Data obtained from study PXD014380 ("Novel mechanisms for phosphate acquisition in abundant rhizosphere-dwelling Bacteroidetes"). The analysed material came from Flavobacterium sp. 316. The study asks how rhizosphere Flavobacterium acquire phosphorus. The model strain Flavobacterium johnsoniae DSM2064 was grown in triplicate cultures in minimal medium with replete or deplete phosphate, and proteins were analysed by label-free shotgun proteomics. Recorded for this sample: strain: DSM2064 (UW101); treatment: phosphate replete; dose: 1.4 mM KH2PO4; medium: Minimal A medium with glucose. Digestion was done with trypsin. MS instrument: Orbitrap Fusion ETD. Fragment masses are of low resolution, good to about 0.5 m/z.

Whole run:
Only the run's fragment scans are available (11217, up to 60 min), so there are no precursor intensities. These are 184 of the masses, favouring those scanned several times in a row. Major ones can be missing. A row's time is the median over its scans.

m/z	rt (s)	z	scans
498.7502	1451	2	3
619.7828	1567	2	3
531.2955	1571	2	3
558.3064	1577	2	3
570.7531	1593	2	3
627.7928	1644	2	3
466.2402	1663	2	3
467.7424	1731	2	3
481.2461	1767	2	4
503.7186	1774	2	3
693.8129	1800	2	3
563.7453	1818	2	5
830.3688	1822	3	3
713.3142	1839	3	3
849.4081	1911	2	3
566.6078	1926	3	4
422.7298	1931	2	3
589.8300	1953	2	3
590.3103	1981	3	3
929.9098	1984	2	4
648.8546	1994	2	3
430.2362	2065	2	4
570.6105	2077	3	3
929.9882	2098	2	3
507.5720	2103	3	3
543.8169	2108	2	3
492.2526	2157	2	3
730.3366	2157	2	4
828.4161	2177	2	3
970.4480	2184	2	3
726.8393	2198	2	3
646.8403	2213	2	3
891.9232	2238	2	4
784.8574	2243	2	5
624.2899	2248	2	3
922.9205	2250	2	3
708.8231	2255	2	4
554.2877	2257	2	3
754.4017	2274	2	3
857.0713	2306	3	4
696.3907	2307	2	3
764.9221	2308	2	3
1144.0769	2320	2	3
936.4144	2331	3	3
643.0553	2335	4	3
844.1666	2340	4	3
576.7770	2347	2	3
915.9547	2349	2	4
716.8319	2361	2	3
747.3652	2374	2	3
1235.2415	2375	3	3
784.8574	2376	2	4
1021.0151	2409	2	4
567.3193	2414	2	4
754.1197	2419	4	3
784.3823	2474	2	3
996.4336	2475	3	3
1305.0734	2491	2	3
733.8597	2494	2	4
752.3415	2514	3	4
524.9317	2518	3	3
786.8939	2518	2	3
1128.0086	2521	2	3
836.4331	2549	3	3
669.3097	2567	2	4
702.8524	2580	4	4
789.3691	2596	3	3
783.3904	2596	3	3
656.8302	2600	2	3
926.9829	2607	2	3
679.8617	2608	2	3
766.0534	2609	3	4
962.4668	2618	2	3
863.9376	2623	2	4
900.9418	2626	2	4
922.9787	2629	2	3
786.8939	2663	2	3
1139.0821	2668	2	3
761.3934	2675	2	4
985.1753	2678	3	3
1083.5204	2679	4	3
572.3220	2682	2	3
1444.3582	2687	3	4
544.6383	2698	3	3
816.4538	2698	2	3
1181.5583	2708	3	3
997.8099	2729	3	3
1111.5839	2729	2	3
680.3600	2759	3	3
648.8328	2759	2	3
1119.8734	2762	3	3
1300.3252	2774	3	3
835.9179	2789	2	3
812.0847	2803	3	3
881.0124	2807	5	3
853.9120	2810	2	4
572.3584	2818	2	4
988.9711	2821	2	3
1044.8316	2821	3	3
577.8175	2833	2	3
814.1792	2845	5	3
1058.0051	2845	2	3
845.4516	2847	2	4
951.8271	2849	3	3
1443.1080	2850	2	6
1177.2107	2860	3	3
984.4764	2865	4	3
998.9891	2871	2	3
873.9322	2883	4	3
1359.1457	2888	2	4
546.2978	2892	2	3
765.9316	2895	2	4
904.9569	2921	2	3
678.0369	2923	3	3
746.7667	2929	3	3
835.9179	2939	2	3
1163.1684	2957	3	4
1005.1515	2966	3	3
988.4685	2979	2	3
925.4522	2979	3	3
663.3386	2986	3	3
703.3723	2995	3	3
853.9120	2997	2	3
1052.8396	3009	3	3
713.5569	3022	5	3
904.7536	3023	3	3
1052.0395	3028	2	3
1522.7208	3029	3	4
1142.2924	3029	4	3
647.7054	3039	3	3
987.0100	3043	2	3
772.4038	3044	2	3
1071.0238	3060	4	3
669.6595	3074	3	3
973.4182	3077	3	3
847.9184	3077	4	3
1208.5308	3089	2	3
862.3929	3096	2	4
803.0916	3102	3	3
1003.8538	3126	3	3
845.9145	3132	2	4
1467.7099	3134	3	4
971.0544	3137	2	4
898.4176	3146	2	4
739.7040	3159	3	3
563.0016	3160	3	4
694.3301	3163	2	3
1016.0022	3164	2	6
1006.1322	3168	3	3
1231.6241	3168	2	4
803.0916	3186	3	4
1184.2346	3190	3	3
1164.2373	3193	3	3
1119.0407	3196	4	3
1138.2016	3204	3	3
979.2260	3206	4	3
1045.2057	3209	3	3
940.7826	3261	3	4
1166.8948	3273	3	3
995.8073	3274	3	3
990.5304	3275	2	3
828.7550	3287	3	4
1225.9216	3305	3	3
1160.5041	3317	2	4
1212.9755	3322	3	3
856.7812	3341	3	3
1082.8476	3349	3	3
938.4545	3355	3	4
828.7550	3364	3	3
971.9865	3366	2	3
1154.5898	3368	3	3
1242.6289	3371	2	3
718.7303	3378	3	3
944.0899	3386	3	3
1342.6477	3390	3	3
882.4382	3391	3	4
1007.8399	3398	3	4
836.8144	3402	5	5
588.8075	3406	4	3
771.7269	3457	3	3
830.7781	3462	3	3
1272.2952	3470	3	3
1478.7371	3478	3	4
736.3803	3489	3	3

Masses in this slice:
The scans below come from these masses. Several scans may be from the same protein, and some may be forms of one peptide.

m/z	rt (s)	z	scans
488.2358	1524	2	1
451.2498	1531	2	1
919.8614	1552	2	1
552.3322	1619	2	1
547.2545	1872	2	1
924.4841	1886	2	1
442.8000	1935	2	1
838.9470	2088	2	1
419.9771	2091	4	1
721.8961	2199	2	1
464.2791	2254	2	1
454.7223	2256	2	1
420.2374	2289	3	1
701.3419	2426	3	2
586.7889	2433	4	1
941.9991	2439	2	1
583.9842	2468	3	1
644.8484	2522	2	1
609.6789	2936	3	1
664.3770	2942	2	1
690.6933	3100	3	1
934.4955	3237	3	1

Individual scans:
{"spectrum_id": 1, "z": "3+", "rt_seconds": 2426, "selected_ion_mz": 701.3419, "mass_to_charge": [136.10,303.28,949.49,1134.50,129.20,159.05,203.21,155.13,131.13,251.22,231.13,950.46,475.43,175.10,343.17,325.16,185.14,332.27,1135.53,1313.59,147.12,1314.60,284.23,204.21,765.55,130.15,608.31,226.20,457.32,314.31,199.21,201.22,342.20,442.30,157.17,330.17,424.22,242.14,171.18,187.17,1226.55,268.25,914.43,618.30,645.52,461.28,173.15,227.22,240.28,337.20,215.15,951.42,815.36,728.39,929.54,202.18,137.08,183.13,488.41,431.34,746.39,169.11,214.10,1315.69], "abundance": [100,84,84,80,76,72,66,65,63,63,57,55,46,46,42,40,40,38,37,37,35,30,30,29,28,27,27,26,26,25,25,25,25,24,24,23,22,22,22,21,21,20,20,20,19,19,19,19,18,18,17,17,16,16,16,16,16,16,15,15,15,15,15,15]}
Annotation: 136.10 is imm. Y; 949.49 is y8; 129.20 is y1-H2O; 159.05 is b2; 131.13 is a2; 950.46 is y8 iso1; 475.43 is y8^2+; 343.17 is b4-H2O; 332.27 is y3; 1313.59 is y12; 147.12 is y1; 1314.60 is y12 iso1; 608.31 is y5; 314.31 is y3-H2O; 442.30 is b5-H2O; 242.14 is b3-H2O; 187.17 is y2-NH3; 1226.55 is y11; 461.28 is y4
Best hit: SATTVMVVSGGYPEDFEKGK - probable, 90%
Protein: Phosphoribosylamine--glycine ligase (purD, A0ABY0LBZ9, Flavobacterium anhuiense)

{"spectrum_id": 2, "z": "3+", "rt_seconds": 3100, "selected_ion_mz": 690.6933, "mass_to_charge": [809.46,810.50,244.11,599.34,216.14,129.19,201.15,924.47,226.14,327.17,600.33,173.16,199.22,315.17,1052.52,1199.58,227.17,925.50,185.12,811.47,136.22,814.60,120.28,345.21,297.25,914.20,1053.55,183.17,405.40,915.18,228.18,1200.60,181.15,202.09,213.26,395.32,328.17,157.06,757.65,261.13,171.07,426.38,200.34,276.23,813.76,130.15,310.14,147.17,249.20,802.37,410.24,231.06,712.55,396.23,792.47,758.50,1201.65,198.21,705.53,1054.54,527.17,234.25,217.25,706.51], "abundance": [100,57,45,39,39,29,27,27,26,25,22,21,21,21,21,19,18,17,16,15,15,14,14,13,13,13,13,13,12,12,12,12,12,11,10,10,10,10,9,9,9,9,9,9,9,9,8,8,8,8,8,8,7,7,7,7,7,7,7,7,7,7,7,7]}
Annotation: 809.46 is y7; 810.50 is y7 iso1; 244.11 is b2; 599.34 is y5; 216.14 is a2; 924.47 is y8; 226.14 is b2-H2O; 327.17 is b3-H2O; 1052.52 is y9; 1199.58 is y10; 925.50 is y8 iso1; 136.22 is imm. Y; 345.21 is b3; 914.20 is y16^2+; 1053.55 is y9 iso1; 405.40 is y7^2+; 1200.60 is y10 iso1; 395.32 is y3; 157.06 is y1-H2O; 757.65 is y13^2+; 712.55 is y6; 792.47 is y7-NH3; 198.21 is y3^2+; 527.17 is y9^2+
Best hit: NETVINSLFKDPIGFYGR - secure, 99%
Protein: Beta-xylanase (SAMN02927916_3789, A0ABY0M4G0, Flavobacterium anhuiense)

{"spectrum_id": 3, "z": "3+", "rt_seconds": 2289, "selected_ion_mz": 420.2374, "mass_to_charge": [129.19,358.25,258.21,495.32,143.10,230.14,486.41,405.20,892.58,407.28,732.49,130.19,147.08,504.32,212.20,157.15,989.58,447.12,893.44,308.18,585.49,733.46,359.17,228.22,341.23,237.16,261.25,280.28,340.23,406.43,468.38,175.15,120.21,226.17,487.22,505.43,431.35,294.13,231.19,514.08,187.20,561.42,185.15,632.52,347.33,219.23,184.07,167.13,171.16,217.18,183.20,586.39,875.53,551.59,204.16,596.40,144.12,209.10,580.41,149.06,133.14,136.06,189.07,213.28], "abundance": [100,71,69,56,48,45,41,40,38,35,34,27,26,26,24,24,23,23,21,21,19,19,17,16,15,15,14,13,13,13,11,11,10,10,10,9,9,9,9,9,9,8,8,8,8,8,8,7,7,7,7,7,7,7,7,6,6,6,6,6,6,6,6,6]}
Annotation: 129.19 is a2 or y1-H2O; 358.25 is y3; 495.32 is y8^2+; 486.41 is y4; 892.58 is y7; 732.49 is y6; 147.08 is y1; 157.15 is b2; 989.58 is y8; 447.12 is y7^2+; 893.44 is y7 iso1; 585.49 is y5; 733.46 is y6 iso1; 359.17 is y3 iso1; 341.23 is y3-NH3; 261.25 is y2; 340.23 is y3-H2O; 468.38 is y4-H2O; 120.21 is imm. F; 487.22 is y4 iso1; 586.39 is y5 iso1; 875.53 is y7-NH3; 580.41 is y10^2+
Best hit: VGLPC(cam)FVKPNK - secure, 99%
Protein: D-alanine--D-alanine ligase (ddl, A0A444VTY9, Flavobacterium anhuiense)

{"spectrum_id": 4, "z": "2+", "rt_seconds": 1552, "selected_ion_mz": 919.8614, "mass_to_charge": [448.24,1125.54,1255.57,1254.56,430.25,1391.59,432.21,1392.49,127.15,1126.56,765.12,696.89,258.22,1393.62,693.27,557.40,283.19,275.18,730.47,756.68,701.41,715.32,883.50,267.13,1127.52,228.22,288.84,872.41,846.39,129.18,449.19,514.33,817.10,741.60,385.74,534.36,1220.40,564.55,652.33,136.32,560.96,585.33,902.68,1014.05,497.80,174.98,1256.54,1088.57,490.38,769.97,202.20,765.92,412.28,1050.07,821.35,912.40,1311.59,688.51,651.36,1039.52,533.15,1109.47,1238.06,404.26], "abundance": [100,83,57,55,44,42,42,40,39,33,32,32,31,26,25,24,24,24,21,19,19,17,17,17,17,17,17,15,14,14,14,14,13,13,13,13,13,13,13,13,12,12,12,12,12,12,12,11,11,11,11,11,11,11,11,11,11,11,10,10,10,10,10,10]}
Annotation: 448.24 is b3; 1125.54 is y9; 1254.56 is y10; 430.25 is b3-H2O; 1391.59 is y11; 432.21 is y3; 1392.49 is y11 iso1; 1126.56 is y9 iso1; 765.12 is y12^2+; 693.27 is y5; 557.40 is a4; 283.19 is a2; 846.39 is y13^2+; 449.19 is b3 iso1; 585.33 is b4; 821.35 is y6; 533.15 is y4
Best hit: FYHHESC(cam)GQC(cam)TPC(cam)R - secure, 99%
Protein: NADH-quinone oxidoreductase subunit F (SAMN02927916_0702, A0ABY0L8Y9, Flavobacterium anhuiense)

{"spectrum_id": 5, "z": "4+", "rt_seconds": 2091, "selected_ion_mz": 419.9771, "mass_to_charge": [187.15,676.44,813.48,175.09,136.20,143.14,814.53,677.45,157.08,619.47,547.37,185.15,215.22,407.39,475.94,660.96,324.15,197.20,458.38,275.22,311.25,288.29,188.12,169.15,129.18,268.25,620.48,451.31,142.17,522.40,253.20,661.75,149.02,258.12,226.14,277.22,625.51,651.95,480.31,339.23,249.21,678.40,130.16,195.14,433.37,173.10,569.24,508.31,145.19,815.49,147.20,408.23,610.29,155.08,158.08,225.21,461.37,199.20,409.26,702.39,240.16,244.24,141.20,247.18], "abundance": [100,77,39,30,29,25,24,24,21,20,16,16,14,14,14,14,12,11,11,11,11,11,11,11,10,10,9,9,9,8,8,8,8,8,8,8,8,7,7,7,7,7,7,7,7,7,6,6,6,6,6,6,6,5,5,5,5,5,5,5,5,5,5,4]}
Annotation: 676.44 is y6; 813.48 is y7; 175.09 is y1; 136.20 is imm. Y; 143.14 is b2; 814.53 is y7 iso1; 677.45 is y6 iso1; 619.47 is y5; 407.39 is y7^2+; 475.94 is y8^2+; 660.96 is y12^2+; 288.29 is y2; 620.48 is y5 iso1; 451.31 is y3; 522.40 is y4; 625.51 is y11^2+; 244.24 is b3
Best hit: AATIALADHHGPAYLR - secure, 99%
Protein: Transketolase, central region (NU08_3296, A0A444VW95, Flavobacterium anhuiense)

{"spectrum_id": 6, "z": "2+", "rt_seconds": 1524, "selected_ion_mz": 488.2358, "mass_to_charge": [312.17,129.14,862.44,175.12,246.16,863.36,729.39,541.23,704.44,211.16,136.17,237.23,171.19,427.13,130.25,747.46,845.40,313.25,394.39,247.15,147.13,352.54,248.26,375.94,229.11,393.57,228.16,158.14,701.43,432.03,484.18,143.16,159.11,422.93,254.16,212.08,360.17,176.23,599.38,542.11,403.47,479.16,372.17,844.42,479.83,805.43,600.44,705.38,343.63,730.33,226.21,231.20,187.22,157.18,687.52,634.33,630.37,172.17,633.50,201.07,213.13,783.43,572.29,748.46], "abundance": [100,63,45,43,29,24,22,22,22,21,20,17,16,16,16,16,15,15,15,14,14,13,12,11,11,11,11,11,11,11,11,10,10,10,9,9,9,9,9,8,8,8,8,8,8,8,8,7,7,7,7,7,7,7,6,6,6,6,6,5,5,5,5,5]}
Annotation: 312.17 is y2; 862.44 is y7; 175.12 is y1; 863.36 is y7 iso1; 541.23 is y4; 704.44 is y5; 136.17 is imm. Y; 171.19 is b2; 427.13 is y3; 845.40 is y7-NH3; 158.14 is y1-NH3; 143.16 is a2; 254.16 is b3-H2O; 542.11 is y4 iso1; 403.47 is y6^2+; 479.16 is precursor-H2O^2+; 844.42 is y7-H2O; 805.43 is y6; 705.38 is y5 iso1; 157.18 is y1-H2O; 783.43 is b7-H2O
Best hit: IGTYNDHR - secure, 99%
Protein: 3-phosphoshikimate 1-carboxyvinyltransferase (aroA, A0A444W034, Flavobacterium anhuiense)

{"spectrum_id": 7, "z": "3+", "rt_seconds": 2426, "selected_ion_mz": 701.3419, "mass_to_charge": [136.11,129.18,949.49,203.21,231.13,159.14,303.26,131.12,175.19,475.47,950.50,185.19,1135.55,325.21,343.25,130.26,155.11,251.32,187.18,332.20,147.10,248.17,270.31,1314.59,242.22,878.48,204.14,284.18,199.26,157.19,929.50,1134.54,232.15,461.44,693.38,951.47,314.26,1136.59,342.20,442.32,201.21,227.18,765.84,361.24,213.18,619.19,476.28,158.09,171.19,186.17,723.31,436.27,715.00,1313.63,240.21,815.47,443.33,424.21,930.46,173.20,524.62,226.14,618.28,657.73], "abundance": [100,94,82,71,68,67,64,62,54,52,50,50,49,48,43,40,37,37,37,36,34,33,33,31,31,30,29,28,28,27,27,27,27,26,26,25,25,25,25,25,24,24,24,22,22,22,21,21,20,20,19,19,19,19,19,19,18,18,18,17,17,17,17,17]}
Same precursor as scan 1 and at about the same time. Recurring here: scan 1's b2, y1, y3, y4, y8, y8^2+ and y12.
Annotation: 136.11 is imm. Y; 129.18 is y1-H2O; 949.49 is y8; 159.14 is b2; 131.12 is a2; 475.47 is y8^2+; 950.50 is y8 iso1; 343.25 is b4-H2O; 332.20 is y3; 147.10 is y1; 461.44 is y4; 314.26 is y3-H2O; 442.32 is b5-H2O; 361.24 is b4; 723.31 is y6; 1313.63 is y12; 657.73 is y12^2+
Best hit: SATTVMVVSGGYPEDFEKGK - probable, 90%
Protein: Phosphoribosylamine--glycine ligase (purD, A0ABY0LBZ9, Flavobacterium anhuiense)

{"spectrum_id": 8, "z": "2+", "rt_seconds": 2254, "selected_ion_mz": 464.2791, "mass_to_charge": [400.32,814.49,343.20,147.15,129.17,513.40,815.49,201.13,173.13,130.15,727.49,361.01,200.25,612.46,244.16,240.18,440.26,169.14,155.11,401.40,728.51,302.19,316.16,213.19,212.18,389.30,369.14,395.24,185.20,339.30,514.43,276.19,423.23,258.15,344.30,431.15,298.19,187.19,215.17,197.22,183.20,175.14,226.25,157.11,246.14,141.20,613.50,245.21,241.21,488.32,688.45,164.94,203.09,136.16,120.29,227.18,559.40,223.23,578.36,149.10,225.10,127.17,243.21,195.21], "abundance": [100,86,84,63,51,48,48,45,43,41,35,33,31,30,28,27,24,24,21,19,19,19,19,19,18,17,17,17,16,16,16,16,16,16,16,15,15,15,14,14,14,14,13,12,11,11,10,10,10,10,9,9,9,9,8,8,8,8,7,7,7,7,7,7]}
Annotation: 400.32 is y4; 814.49 is y8; 343.20 is y3; 147.15 is y1; 129.17 is y1-H2O; 513.40 is y5; 815.49 is y8 iso1; 201.13 is b2; 173.13 is a2; 727.49 is y7; 612.46 is y6; 401.40 is y4 iso1; 728.51 is y7 iso1; 316.16 is b3; 514.43 is y5 iso1; 298.19 is b3-H2O; 183.20 is b2-H2O; 246.14 is y2; 613.50 is y6 iso1
Best hit: ISDVLGPVK - secure, 99%
Protein: Succinyl-diaminopimelate desuccinylase (dapE, A0AAC9GLL2, Flavobacterium anhuiense)

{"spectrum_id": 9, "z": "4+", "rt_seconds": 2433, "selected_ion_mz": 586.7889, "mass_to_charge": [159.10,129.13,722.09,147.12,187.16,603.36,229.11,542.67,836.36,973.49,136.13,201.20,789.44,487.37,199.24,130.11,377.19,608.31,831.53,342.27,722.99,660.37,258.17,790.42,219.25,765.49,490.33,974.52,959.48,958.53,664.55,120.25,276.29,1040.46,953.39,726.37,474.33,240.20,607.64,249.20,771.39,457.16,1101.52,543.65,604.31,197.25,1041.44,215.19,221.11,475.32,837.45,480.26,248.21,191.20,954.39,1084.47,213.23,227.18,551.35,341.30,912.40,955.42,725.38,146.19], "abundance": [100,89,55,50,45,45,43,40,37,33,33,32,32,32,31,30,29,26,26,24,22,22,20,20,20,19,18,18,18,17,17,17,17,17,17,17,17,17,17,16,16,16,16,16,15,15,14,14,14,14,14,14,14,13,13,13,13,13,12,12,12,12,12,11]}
Annotation: 159.10 is a2; 129.13 is y1-H2O; 722.09 is y12^2+; 147.12 is y1; 187.16 is b2; 836.36 is y7; 973.49 is y8; 789.44 is b7; 487.37 is y8^2+; 377.19 is y3; 660.37 is b6; 258.17 is y2-H2O; 765.49 is y6; 490.33 is y4; 974.52 is y8 iso1; 664.55 is y11^2+; 276.29 is y2; 771.39 is b7-H2O; 1101.52 is y9; 837.45 is y7 iso1; 551.35 is y9^2+
Best hit: SVKESEEIDLIQHAC(cam)DITEK - secure, 99%
Protein: Xaa-Pro aminopeptidase (SAMN02927916_1183, A0ABY0LG73, Flavobacterium anhuiense)

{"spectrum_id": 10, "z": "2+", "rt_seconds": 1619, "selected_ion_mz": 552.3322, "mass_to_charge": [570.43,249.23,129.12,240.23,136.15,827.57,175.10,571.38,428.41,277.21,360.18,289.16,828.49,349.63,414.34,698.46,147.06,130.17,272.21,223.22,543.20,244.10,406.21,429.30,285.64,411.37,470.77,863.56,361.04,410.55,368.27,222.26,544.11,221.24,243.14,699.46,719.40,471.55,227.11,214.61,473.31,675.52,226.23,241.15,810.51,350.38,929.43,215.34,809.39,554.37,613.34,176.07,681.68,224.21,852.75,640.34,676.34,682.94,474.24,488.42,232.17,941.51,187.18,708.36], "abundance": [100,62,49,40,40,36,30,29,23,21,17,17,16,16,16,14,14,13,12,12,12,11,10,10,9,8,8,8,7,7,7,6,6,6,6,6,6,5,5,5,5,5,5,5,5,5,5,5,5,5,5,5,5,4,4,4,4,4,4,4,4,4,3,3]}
Annotation: 570.43 is y5; 249.23 is a2; 827.57 is y7; 175.10 is y1; 571.38 is y5 iso1; 277.21 is b2; 360.18 is y3; 828.49 is y7 iso1; 349.63 is y6^2+; 414.34 is y7^2+; 698.46 is y6; 543.20 is precursor-H2O^2+; 406.21 is b3; 285.64 is y5^2+; 470.77 is y8^2+; 699.46 is y6 iso1; 473.31 is y4; 810.51 is y7-NH3; 929.43 is b8; 613.34 is b5-H2O; 232.17 is y2
Best hit: YLEKPLKGR - secure, 99%
Protein: Alanine dehydrogenase (SAMN02927916_3103, A0ABY0LWC5, Flavobacterium anhuiense)

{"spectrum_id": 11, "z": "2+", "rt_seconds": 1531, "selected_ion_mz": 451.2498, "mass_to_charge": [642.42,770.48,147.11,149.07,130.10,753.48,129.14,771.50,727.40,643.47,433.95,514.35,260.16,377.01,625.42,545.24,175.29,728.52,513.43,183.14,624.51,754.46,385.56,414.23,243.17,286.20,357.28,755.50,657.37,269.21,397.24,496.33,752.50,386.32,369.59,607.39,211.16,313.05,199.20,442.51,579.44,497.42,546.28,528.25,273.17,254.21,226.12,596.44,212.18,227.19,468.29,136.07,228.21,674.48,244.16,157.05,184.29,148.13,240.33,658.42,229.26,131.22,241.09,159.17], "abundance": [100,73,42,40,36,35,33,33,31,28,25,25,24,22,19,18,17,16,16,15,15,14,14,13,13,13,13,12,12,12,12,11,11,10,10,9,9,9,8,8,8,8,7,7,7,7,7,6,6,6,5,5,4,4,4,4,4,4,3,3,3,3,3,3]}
Annotation: 642.42 is y5; 770.48 is y6; 147.11 is y1; 130.10 is y1-NH3; 753.48 is y6-NH3; 129.14 is y1-H2O; 771.50 is y6 iso1; 643.47 is y5 iso1; 260.16 is b2 or y2; 625.42 is y5-NH3; 545.24 is b4; 513.43 is y4; 754.46 is y6-NH3 iso1; 243.17 is b2-NH3 or y2-NH3; 357.28 is y3; 496.33 is y4-NH3; 752.50 is y6-H2O; 442.51 is precursor-H2O^2+; 546.28 is b4 iso1; 528.25 is b4-NH3
Best hit: MQERPIK - secure, 99%
Protein: 3-phosphoshikimate 1-carboxyvinyltransferase (aroA, A0A444W034, Flavobacterium anhuiense)

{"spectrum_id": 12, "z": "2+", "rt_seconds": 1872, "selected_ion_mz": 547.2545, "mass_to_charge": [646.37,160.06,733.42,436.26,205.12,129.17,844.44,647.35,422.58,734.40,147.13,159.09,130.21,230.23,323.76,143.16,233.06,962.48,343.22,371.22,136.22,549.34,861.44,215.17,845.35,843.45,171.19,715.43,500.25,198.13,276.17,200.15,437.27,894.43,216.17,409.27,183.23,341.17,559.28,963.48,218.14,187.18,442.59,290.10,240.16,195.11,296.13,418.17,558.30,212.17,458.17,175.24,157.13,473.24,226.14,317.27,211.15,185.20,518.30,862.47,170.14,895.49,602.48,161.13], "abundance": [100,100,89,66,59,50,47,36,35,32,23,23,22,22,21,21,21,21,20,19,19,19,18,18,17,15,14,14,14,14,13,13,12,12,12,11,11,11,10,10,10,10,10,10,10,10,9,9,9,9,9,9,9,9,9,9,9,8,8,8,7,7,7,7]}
Annotation: 646.37 is y5; 733.42 is y6; 436.26 is y3; 205.12 is a2; 129.17 is y1-H2O; 844.44 is y7-NH3; 647.35 is y5 iso1; 734.40 is y6 iso1; 147.13 is y1; 323.76 is y5^2+; 233.06 is b2; 962.48 is y8; 343.22 is b3-H2O; 549.34 is y4; 861.44 is y7; 215.17 is b2-H2O; 845.35 is y7-NH3 iso1; 843.45 is y7-H2O; 715.43 is y6-H2O; 276.17 is y2; 437.27 is y3 iso1; 963.48 is y8 iso1; 418.17 is y3-H2O; 862.47 is y7 iso1
Best hit: MTQSPLC(cam)EK - secure, 99%
Protein: Phosphoribosylamine--glycine ligase (purD, A0ABY0LBZ9, Flavobacterium anhuiense)

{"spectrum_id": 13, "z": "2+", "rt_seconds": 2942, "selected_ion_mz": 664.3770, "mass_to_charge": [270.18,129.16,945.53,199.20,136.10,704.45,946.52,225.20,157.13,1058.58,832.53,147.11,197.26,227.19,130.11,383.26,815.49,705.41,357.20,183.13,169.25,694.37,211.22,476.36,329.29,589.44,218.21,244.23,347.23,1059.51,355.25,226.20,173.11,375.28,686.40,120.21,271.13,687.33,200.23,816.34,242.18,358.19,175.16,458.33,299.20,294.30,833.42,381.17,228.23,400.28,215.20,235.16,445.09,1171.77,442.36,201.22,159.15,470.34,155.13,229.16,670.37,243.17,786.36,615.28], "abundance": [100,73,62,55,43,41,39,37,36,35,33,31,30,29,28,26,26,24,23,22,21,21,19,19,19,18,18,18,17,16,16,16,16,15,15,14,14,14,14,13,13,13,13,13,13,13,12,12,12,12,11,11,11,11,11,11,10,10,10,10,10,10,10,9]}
Annotation: 270.18 is b3; 129.16 is a2; 945.53 is y8; 704.45 is y6; 946.52 is y8 iso1; 157.13 is b2; 1058.58 is y9; 832.53 is y7; 147.11 is y1; 383.26 is b4; 705.41 is y6 iso1; 476.36 is y4; 589.44 is y5; 218.21 is y2; 347.23 is y3; 1059.51 is y9 iso1; 355.25 is a4; 686.40 is y6-H2O; 242.18 is a3; 833.42 is y7 iso1; 1171.77 is y10
Best hit: GVLIIQDLEEAK - secure, 99%
Protein: Phosphoribosylamine--glycine ligase (purD, A0ABY0LBZ9, Flavobacterium anhuiense)

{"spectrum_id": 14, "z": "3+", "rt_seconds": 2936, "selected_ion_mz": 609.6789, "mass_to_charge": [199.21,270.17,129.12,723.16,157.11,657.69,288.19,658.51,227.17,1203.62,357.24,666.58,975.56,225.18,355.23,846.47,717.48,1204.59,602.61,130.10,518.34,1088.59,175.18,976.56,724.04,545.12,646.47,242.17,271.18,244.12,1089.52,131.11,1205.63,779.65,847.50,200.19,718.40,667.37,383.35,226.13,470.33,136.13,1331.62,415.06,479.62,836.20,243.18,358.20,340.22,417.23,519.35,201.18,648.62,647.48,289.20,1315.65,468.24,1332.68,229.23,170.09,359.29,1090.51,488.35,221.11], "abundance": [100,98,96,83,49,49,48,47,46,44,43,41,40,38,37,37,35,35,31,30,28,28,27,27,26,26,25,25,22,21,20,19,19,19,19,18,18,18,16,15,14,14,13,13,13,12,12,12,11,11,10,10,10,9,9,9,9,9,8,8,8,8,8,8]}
Relative to scan 13, this peptide measures about 499.28 Da heavier. Recurring here: scan 13's b2, b3 and b4. Shifted by that mass: scan 13's y1 to 646.47 (y5 here), y2 to 717.48 (y6 here), y3 to 846.47 (y7 here), y4 to 975.56 (y8 here), y5 to 1088.59 (y9 here).
Annotation: 270.17 is b3; 129.12 is a2; 723.16 is y12^2+; 157.11 is b2; 288.19 is y2; 1203.62 is y10; 666.58 is y11^2+; 975.56 is y8; 846.47 is y7; 717.48 is y6; 1204.59 is y10 iso1; 602.61 is y10^2+; 518.34 is y4; 1088.59 is y9; 175.18 is y1; 976.56 is y8 iso1; 545.12 is y9^2+; 646.47 is y5; 242.17 is a3; 1089.52 is y9 iso1; 779.65 is y13^2+; 847.50 is y7 iso1; 718.40 is y6 iso1; 383.35 is b4; 1331.62 is y11; 836.20 is y14^2+; 417.23 is y3; 519.35 is y4 iso1; 647.48 is y5 iso1; 1332.68 is y11 iso1; 488.35 is y8^2+
Best hit: GVLIIQDLEEAKTELR - secure, 99%
Protein: Phosphoribosylamine--glycine ligase (purD, A0ABY0LBZ9, Flavobacterium anhuiense)

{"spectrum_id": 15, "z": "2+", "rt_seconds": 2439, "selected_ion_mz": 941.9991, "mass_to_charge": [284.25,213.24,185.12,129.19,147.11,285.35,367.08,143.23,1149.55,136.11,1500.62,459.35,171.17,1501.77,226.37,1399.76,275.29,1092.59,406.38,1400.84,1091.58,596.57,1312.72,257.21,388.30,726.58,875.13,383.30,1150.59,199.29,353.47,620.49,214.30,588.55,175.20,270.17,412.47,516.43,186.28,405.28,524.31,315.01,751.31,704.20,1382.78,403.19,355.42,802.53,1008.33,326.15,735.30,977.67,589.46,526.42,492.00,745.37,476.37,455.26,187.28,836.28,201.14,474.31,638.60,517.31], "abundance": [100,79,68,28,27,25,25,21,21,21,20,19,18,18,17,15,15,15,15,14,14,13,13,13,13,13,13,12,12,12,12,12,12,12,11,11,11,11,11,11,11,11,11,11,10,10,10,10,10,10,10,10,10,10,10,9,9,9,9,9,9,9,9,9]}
Annotation: 284.25 is b3; 213.24 is b2; 185.12 is a2; 129.19 is y1-H2O; 147.11 is y1; 1149.55 is y10; 136.11 is imm. Y; 1500.62 is y13; 459.35 is y4; 1501.77 is y13 iso1; 1399.76 is y12; 275.29 is y2; 1092.59 is y9; 1400.84 is y12 iso1; 1312.72 is y11; 257.21 is y2-H2O; 388.30 is y3; 383.30 is b4; 355.42 is a4; 977.67 is y8; 836.28 is y15^2+
Best hit: VIAVTSYGDDFQQAIKK - secure, 99%
Protein: Phosphoribosylamine--glycine ligase (purD, A0ABY0LBZ9, Flavobacterium anhuiense)

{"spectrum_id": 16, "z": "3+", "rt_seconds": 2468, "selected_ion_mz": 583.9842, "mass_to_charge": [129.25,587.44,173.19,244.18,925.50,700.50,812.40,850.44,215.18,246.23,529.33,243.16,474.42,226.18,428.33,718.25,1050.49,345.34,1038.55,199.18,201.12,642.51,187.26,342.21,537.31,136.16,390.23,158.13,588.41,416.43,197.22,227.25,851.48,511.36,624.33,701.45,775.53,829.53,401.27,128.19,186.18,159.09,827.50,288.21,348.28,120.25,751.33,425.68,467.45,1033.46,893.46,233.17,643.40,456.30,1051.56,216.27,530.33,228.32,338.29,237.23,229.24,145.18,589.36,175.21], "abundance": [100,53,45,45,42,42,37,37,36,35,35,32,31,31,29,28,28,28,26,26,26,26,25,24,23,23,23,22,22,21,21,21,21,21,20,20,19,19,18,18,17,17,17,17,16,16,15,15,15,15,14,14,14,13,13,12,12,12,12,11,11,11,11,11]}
Annotation: 587.44 is y5; 173.19 is a2; 700.50 is y6; 850.44 is b7; 246.23 is y2; 474.42 is y4; 1050.49 is b9; 345.34 is y3; 201.12 is b2; 136.16 is imm. Y; 588.41 is y5 iso1; 851.48 is b7 iso1; 701.45 is y6 iso1; 775.53 is y13^2+; 829.53 is y7; 288.21 is a3; 425.68 is b7^2+; 456.30 is y4-H2O; 1051.56 is b9 iso1
Best hit: VTDRYTNAEILEVVK - secure, 99%
Protein: a variant or close relative of Succinyl-diaminopimelate desuccinylase (dapE, A0AAC9GLL2, Flavobacterium anhuiense)

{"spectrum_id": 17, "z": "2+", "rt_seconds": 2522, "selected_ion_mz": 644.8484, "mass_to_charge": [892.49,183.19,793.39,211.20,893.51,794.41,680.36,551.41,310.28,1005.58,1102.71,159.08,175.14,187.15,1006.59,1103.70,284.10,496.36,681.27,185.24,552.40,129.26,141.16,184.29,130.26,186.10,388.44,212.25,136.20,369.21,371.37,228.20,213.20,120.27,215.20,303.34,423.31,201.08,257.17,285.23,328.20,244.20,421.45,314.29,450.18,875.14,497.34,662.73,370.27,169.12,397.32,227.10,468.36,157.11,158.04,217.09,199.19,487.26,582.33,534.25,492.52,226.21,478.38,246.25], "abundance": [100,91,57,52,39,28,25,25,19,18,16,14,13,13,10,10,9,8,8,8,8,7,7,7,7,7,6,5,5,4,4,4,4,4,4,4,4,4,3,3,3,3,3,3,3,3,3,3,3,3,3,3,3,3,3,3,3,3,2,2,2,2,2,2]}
Annotation: 892.49 is y7; 793.39 is y6; 893.51 is y7 iso1; 794.41 is y6 iso1; 680.36 is y5; 551.41 is y4; 1005.58 is y8; 1102.71 is y9; 159.08 is a2; 175.14 is y1; 187.15 is b2; 1006.59 is y8 iso1; 1103.70 is y9 iso1; 284.10 is b3; 496.36 is b5; 681.27 is y5 iso1; 552.40 is y4 iso1; 136.20 is imm. Y; 369.21 is a4; 257.17 is y2-NH3; 497.34 is b5 iso1; 169.12 is b2-H2O; 157.11 is y1-H2O; 534.25 is y4-NH3; 478.38 is b5-H2O
Best hit: GEPIVIEYNVR - secure, 99%
Protein: Phosphoribosylamine--glycine ligase (purD, A0ABY0LBZ9, Flavobacterium anhuiense)

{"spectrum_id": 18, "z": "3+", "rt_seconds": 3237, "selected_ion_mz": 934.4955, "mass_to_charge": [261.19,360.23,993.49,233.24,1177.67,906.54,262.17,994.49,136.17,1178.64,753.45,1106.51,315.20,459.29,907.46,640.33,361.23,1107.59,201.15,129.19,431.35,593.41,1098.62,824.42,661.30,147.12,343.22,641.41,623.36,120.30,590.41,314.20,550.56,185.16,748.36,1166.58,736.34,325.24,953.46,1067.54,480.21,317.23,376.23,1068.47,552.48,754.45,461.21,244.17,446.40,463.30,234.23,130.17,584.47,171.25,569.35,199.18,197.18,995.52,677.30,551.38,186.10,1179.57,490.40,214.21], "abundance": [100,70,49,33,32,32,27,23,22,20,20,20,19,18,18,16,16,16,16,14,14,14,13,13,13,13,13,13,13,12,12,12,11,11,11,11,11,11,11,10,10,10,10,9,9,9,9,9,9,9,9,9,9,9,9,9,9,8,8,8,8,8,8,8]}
Annotation: 261.19 is b2; 360.23 is b3; 993.49 is y9; 233.24 is a2; 1177.67 is y11; 906.54 is y8; 994.49 is y9 iso1; 1106.51 is y10; 459.29 is b4; 907.46 is y8 iso1; 361.23 is b3 iso1; 1107.59 is y10 iso1; 431.35 is a4; 593.41 is y5; 1098.62 is b12; 147.12 is y1; 317.23 is y3; 446.40 is y4
Best hit: LFVVPGNAGTAAIAENVAISPTDFEAVK - probable, 90%
Protein: Phosphoribosylamine--glycine ligase (purD, A0ABY0LBZ9, Flavobacterium anhuiense)

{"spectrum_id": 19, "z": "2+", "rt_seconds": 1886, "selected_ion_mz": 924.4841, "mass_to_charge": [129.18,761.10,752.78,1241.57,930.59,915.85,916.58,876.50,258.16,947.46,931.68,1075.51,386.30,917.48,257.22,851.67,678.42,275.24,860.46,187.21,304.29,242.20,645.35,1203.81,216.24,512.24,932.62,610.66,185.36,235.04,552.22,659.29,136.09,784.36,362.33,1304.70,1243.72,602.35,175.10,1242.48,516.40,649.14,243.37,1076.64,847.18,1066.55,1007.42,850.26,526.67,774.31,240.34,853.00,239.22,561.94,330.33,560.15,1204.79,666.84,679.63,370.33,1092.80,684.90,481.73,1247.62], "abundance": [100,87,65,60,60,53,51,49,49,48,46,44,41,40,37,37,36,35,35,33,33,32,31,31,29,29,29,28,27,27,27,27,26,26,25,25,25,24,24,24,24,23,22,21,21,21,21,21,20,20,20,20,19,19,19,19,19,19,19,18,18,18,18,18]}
Annotation: 129.18 is y1-H2O; 761.10 is y12^2+; 915.85 is precursor-H2O^2+; 876.50 is b7; 258.16 is y2-NH3; 947.46 is b8; 1075.51 is b9; 257.22 is y2-H2O; 851.67 is b14^2+; 275.24 is y2; 645.35 is y5; 136.09 is imm. Y; 1304.70 is a11; 602.35 is b10^2+; 516.40 is y4; 1076.64 is b9 iso1; 666.84 is b11^2+
Best hit: IVDYRDNAQKELQQK - secure, 99%
Protein: Periplasmic chaperone for outer membrane proteins Skp (SAMN02927916_0204, A0ABY0M591, Flavobacterium anhuiense)

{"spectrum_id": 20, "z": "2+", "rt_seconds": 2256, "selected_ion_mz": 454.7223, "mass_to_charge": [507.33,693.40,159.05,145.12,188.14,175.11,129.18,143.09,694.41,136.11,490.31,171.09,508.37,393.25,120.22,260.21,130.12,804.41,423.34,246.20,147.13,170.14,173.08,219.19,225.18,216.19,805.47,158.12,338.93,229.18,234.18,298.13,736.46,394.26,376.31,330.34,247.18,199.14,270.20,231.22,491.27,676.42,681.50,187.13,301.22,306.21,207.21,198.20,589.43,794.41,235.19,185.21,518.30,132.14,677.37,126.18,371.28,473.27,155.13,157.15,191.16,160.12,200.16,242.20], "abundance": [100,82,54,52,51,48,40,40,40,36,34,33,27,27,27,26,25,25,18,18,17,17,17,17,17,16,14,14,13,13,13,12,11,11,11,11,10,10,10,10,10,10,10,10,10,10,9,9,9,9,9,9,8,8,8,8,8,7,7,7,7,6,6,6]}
Annotation: 507.33 is y4; 693.40 is y5; 159.05 is imm. W; 188.14 is a2; 175.11 is y1; 694.41 is y5 iso1; 490.31 is y4-NH3; 508.37 is y4 iso1; 393.25 is y3; 120.22 is imm. F; 246.20 is y2; 216.19 is b2; 158.12 is y1-NH3; 229.18 is y2-NH3; 199.14 is b2-NH3; 491.27 is y4-NH3 iso1; 198.20 is b2-H2O; 794.41 is y6; 157.15 is y1-H2O
Best hit: NTWNFAR - secure, 99%
Protein: NADH-quinone oxidoreductase subunit F (SAMN02927916_0702, A0ABY0L8Y9, Flavobacterium anhuiense)

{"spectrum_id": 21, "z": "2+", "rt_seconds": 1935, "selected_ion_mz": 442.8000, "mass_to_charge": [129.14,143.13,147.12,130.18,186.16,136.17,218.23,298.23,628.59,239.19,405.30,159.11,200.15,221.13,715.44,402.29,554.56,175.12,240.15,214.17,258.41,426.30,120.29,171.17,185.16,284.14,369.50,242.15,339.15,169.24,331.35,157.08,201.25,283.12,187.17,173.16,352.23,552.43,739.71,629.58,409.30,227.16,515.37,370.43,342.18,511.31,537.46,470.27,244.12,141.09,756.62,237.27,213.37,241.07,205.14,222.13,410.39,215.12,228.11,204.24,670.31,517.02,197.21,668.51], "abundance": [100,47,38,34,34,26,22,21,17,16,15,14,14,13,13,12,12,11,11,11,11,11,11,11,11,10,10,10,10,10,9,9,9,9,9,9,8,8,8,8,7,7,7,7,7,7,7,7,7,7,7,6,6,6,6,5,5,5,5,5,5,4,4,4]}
Annotation: 129.14 is y1-H2O; 147.12 is y1; 218.23 is y2; 628.59 is y6; 239.19 is b2-H2O; 200.15 is y2-H2O; 402.29 is y4; 554.56 is b5; 258.41 is y5^2+; 331.35 is y3; 352.23 is b3-H2O; 629.58 is y6 iso1; 515.37 is y5; 342.18 is a3; 537.46 is b5-NH3; 756.62 is y7
Best hit: KQILALAK - uncertain, 50%; else KQIIALAK - uncertain, 50%
These differ only by I and L, which have the same mass.
Protein: branched-chain-amino-acid transaminase (ilvE, A0AAC9D033, Flavobacterium anhuiense)

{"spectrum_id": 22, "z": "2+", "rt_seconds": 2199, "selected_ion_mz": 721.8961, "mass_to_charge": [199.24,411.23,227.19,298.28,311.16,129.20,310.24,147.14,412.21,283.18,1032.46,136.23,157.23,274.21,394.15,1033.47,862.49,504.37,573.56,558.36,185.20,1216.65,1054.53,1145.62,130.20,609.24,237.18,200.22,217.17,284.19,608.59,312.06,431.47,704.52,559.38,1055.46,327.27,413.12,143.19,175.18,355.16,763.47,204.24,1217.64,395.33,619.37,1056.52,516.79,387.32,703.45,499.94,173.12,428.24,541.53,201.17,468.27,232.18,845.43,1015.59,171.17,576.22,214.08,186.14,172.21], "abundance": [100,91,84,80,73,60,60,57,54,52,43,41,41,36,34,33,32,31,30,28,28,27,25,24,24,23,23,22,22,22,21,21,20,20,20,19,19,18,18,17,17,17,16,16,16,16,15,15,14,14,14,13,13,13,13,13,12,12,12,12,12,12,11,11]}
Annotation: 199.24 is a2; 411.23 is b4; 227.19 is b2; 298.28 is b3; 129.20 is y1-H2O; 147.14 is y1; 1032.46 is y10; 1033.47 is y10 iso1; 862.49 is y8; 504.37 is y5; 573.56 is y11^2+; 1216.65 is y12; 1145.62 is y11; 204.24 is y2; 1217.64 is y12 iso1; 619.37 is y6; 516.79 is y10^2+; 468.27 is b5; 845.43 is y8-NH3
Best hit: LIALGIDKDGENGK - secure, 99%
Protein: Internalin-related protein (NU08_0787, A0A444W2A2, Flavobacterium anhuiense)

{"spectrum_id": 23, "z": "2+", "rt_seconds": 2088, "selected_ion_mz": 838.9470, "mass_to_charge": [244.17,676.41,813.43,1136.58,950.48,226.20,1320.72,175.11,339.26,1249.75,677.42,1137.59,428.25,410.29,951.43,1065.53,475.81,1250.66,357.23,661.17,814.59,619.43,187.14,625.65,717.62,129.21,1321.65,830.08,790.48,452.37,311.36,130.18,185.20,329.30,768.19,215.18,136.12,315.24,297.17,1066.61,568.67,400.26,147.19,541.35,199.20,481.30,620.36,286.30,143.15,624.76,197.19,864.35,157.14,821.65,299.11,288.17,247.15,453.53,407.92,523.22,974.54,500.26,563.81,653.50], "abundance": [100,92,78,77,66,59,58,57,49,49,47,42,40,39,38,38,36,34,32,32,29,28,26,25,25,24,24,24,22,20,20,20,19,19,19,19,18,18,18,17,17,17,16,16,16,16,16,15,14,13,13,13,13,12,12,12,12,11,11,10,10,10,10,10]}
The same neutral mass as scan 5, in a different charge state and at about the same time. The peaks in common include scan 5's b3, y1, y2, y5, y6, y7, y8^2+ and y12^2+.
Annotation: 244.17 is b3; 676.41 is y6; 813.43 is y7; 1136.58 is y10; 950.48 is y8; 226.20 is b3-H2O; 1320.72 is y12; 175.11 is y1; 339.26 is b4-H2O; 1249.75 is y11; 677.42 is y6 iso1; 1137.59 is y10 iso1; 428.25 is b5; 410.29 is b5-H2O; 951.43 is y8 iso1; 1065.53 is y9; 475.81 is y8^2+; 1250.66 is y11 iso1; 357.23 is b4; 661.17 is y12^2+; 814.59 is y7 iso1; 619.43 is y5; 717.62 is y13^2+; 1321.65 is y12 iso1; 830.08 is precursor-H2O^2+; 329.30 is a4; 768.19 is y14^2+; 136.12 is imm. Y; 1066.61 is y9 iso1; 400.26 is a5; 541.35 is b6; 143.15 is b2; 864.35 is b9; 157.14 is y1-H2O; 288.17 is y2
Best hit: AATIALADHHGPAYLR - secure, 99%
Protein: Transketolase, central region (NU08_3296, A0A444VW95, Flavobacterium anhuiense)

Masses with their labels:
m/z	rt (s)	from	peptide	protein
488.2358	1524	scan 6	IGTYNDHR	aroA
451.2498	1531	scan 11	MQERPIK	aroA
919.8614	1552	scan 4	FYHHESC(cam)GQC(cam)TPC(cam)R	NADH-quinone oxidoreductase subunit F (A0ABY0L8Y9)
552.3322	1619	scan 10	YLEKPLKGR	Alanine dehydrogenase (A0ABY0LWC5)
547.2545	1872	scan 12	MTQSPLC(cam)EK	purD
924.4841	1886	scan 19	IVDYRDNAQKELQQK	Periplasmic chaperone for outer membrane proteins Skp (A0ABY0M591)
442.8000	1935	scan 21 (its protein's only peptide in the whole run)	KQILALAK (I or L uncertain)	ilvE (rests on one peptide)
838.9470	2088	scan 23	AATIALADHHGPAYLR	Transketolase, central region (A0A444VW95)
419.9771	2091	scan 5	AATIALADHHGPAYLR	Transketolase, central region (A0A444VW95)
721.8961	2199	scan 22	LIALGIDKDGENGK	Internalin-related protein (A0A444W2A2)
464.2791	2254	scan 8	ISDVLGPVK	dapE
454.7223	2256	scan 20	NTWNFAR	NADH-quinone oxidoreductase subunit F (A0ABY0L8Y9)
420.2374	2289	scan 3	VGLPC(cam)FVKPNK	ddl
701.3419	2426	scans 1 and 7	SATTVMVVSGGYPEDFEKGK	purD
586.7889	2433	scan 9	SVKESEEIDLIQHAC(cam)DITEK	Xaa-Pro aminopeptidase (A0ABY0LG73)
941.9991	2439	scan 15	VIAVTSYGDDFQQAIKK	purD
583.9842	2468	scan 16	VTDRYTNAEILEVVK	a variant or close relative of dapE
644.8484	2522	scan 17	GEPIVIEYNVR	purD
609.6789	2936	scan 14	GVLIIQDLEEAKTELR	purD
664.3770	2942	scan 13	GVLIIQDLEEAK	purD
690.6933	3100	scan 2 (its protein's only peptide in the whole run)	NETVINSLFKDPIGFYGR	Beta-xylanase (A0ABY0M4G0) (rests on one peptide)
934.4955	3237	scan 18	LFVVPGNAGTAAIAENVAISPTDFEAVK	purD

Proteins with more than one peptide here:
- Scans 1, 7, 12, 13, 14, 15, 17 and 18: 7 peptides of Phosphoribosylamine--glycine ligase (purD, A0ABY0LBZ9, Flavobacterium anhuiense). These scans cover residues 19-55, 158-173, 283-293, 333-352 and 384-400 of its 424 residues.
- Scans 4 and 20: 2 peptides of NADH-quinone oxidoreductase subunit F (SAMN02927916_0702, A0ABY0L8Y9, Flavobacterium anhuiense). These scans cover residues 342-362 of its 456 residues.
- Scans 6 and 11: 2 peptides of 3-phosphoshikimate 1-carboxyvinyltransferase (aroA, A0A444W034, Flavobacterium anhuiense). These scans cover residues 97-103 and 359-366 of its 409 residues.
- Scans 8 and 16: 2 peptides of Succinyl-diaminopimelate desuccinylase (dapE, A0AAC9GLL2, Flavobacterium anhuiense) or of its close relatives.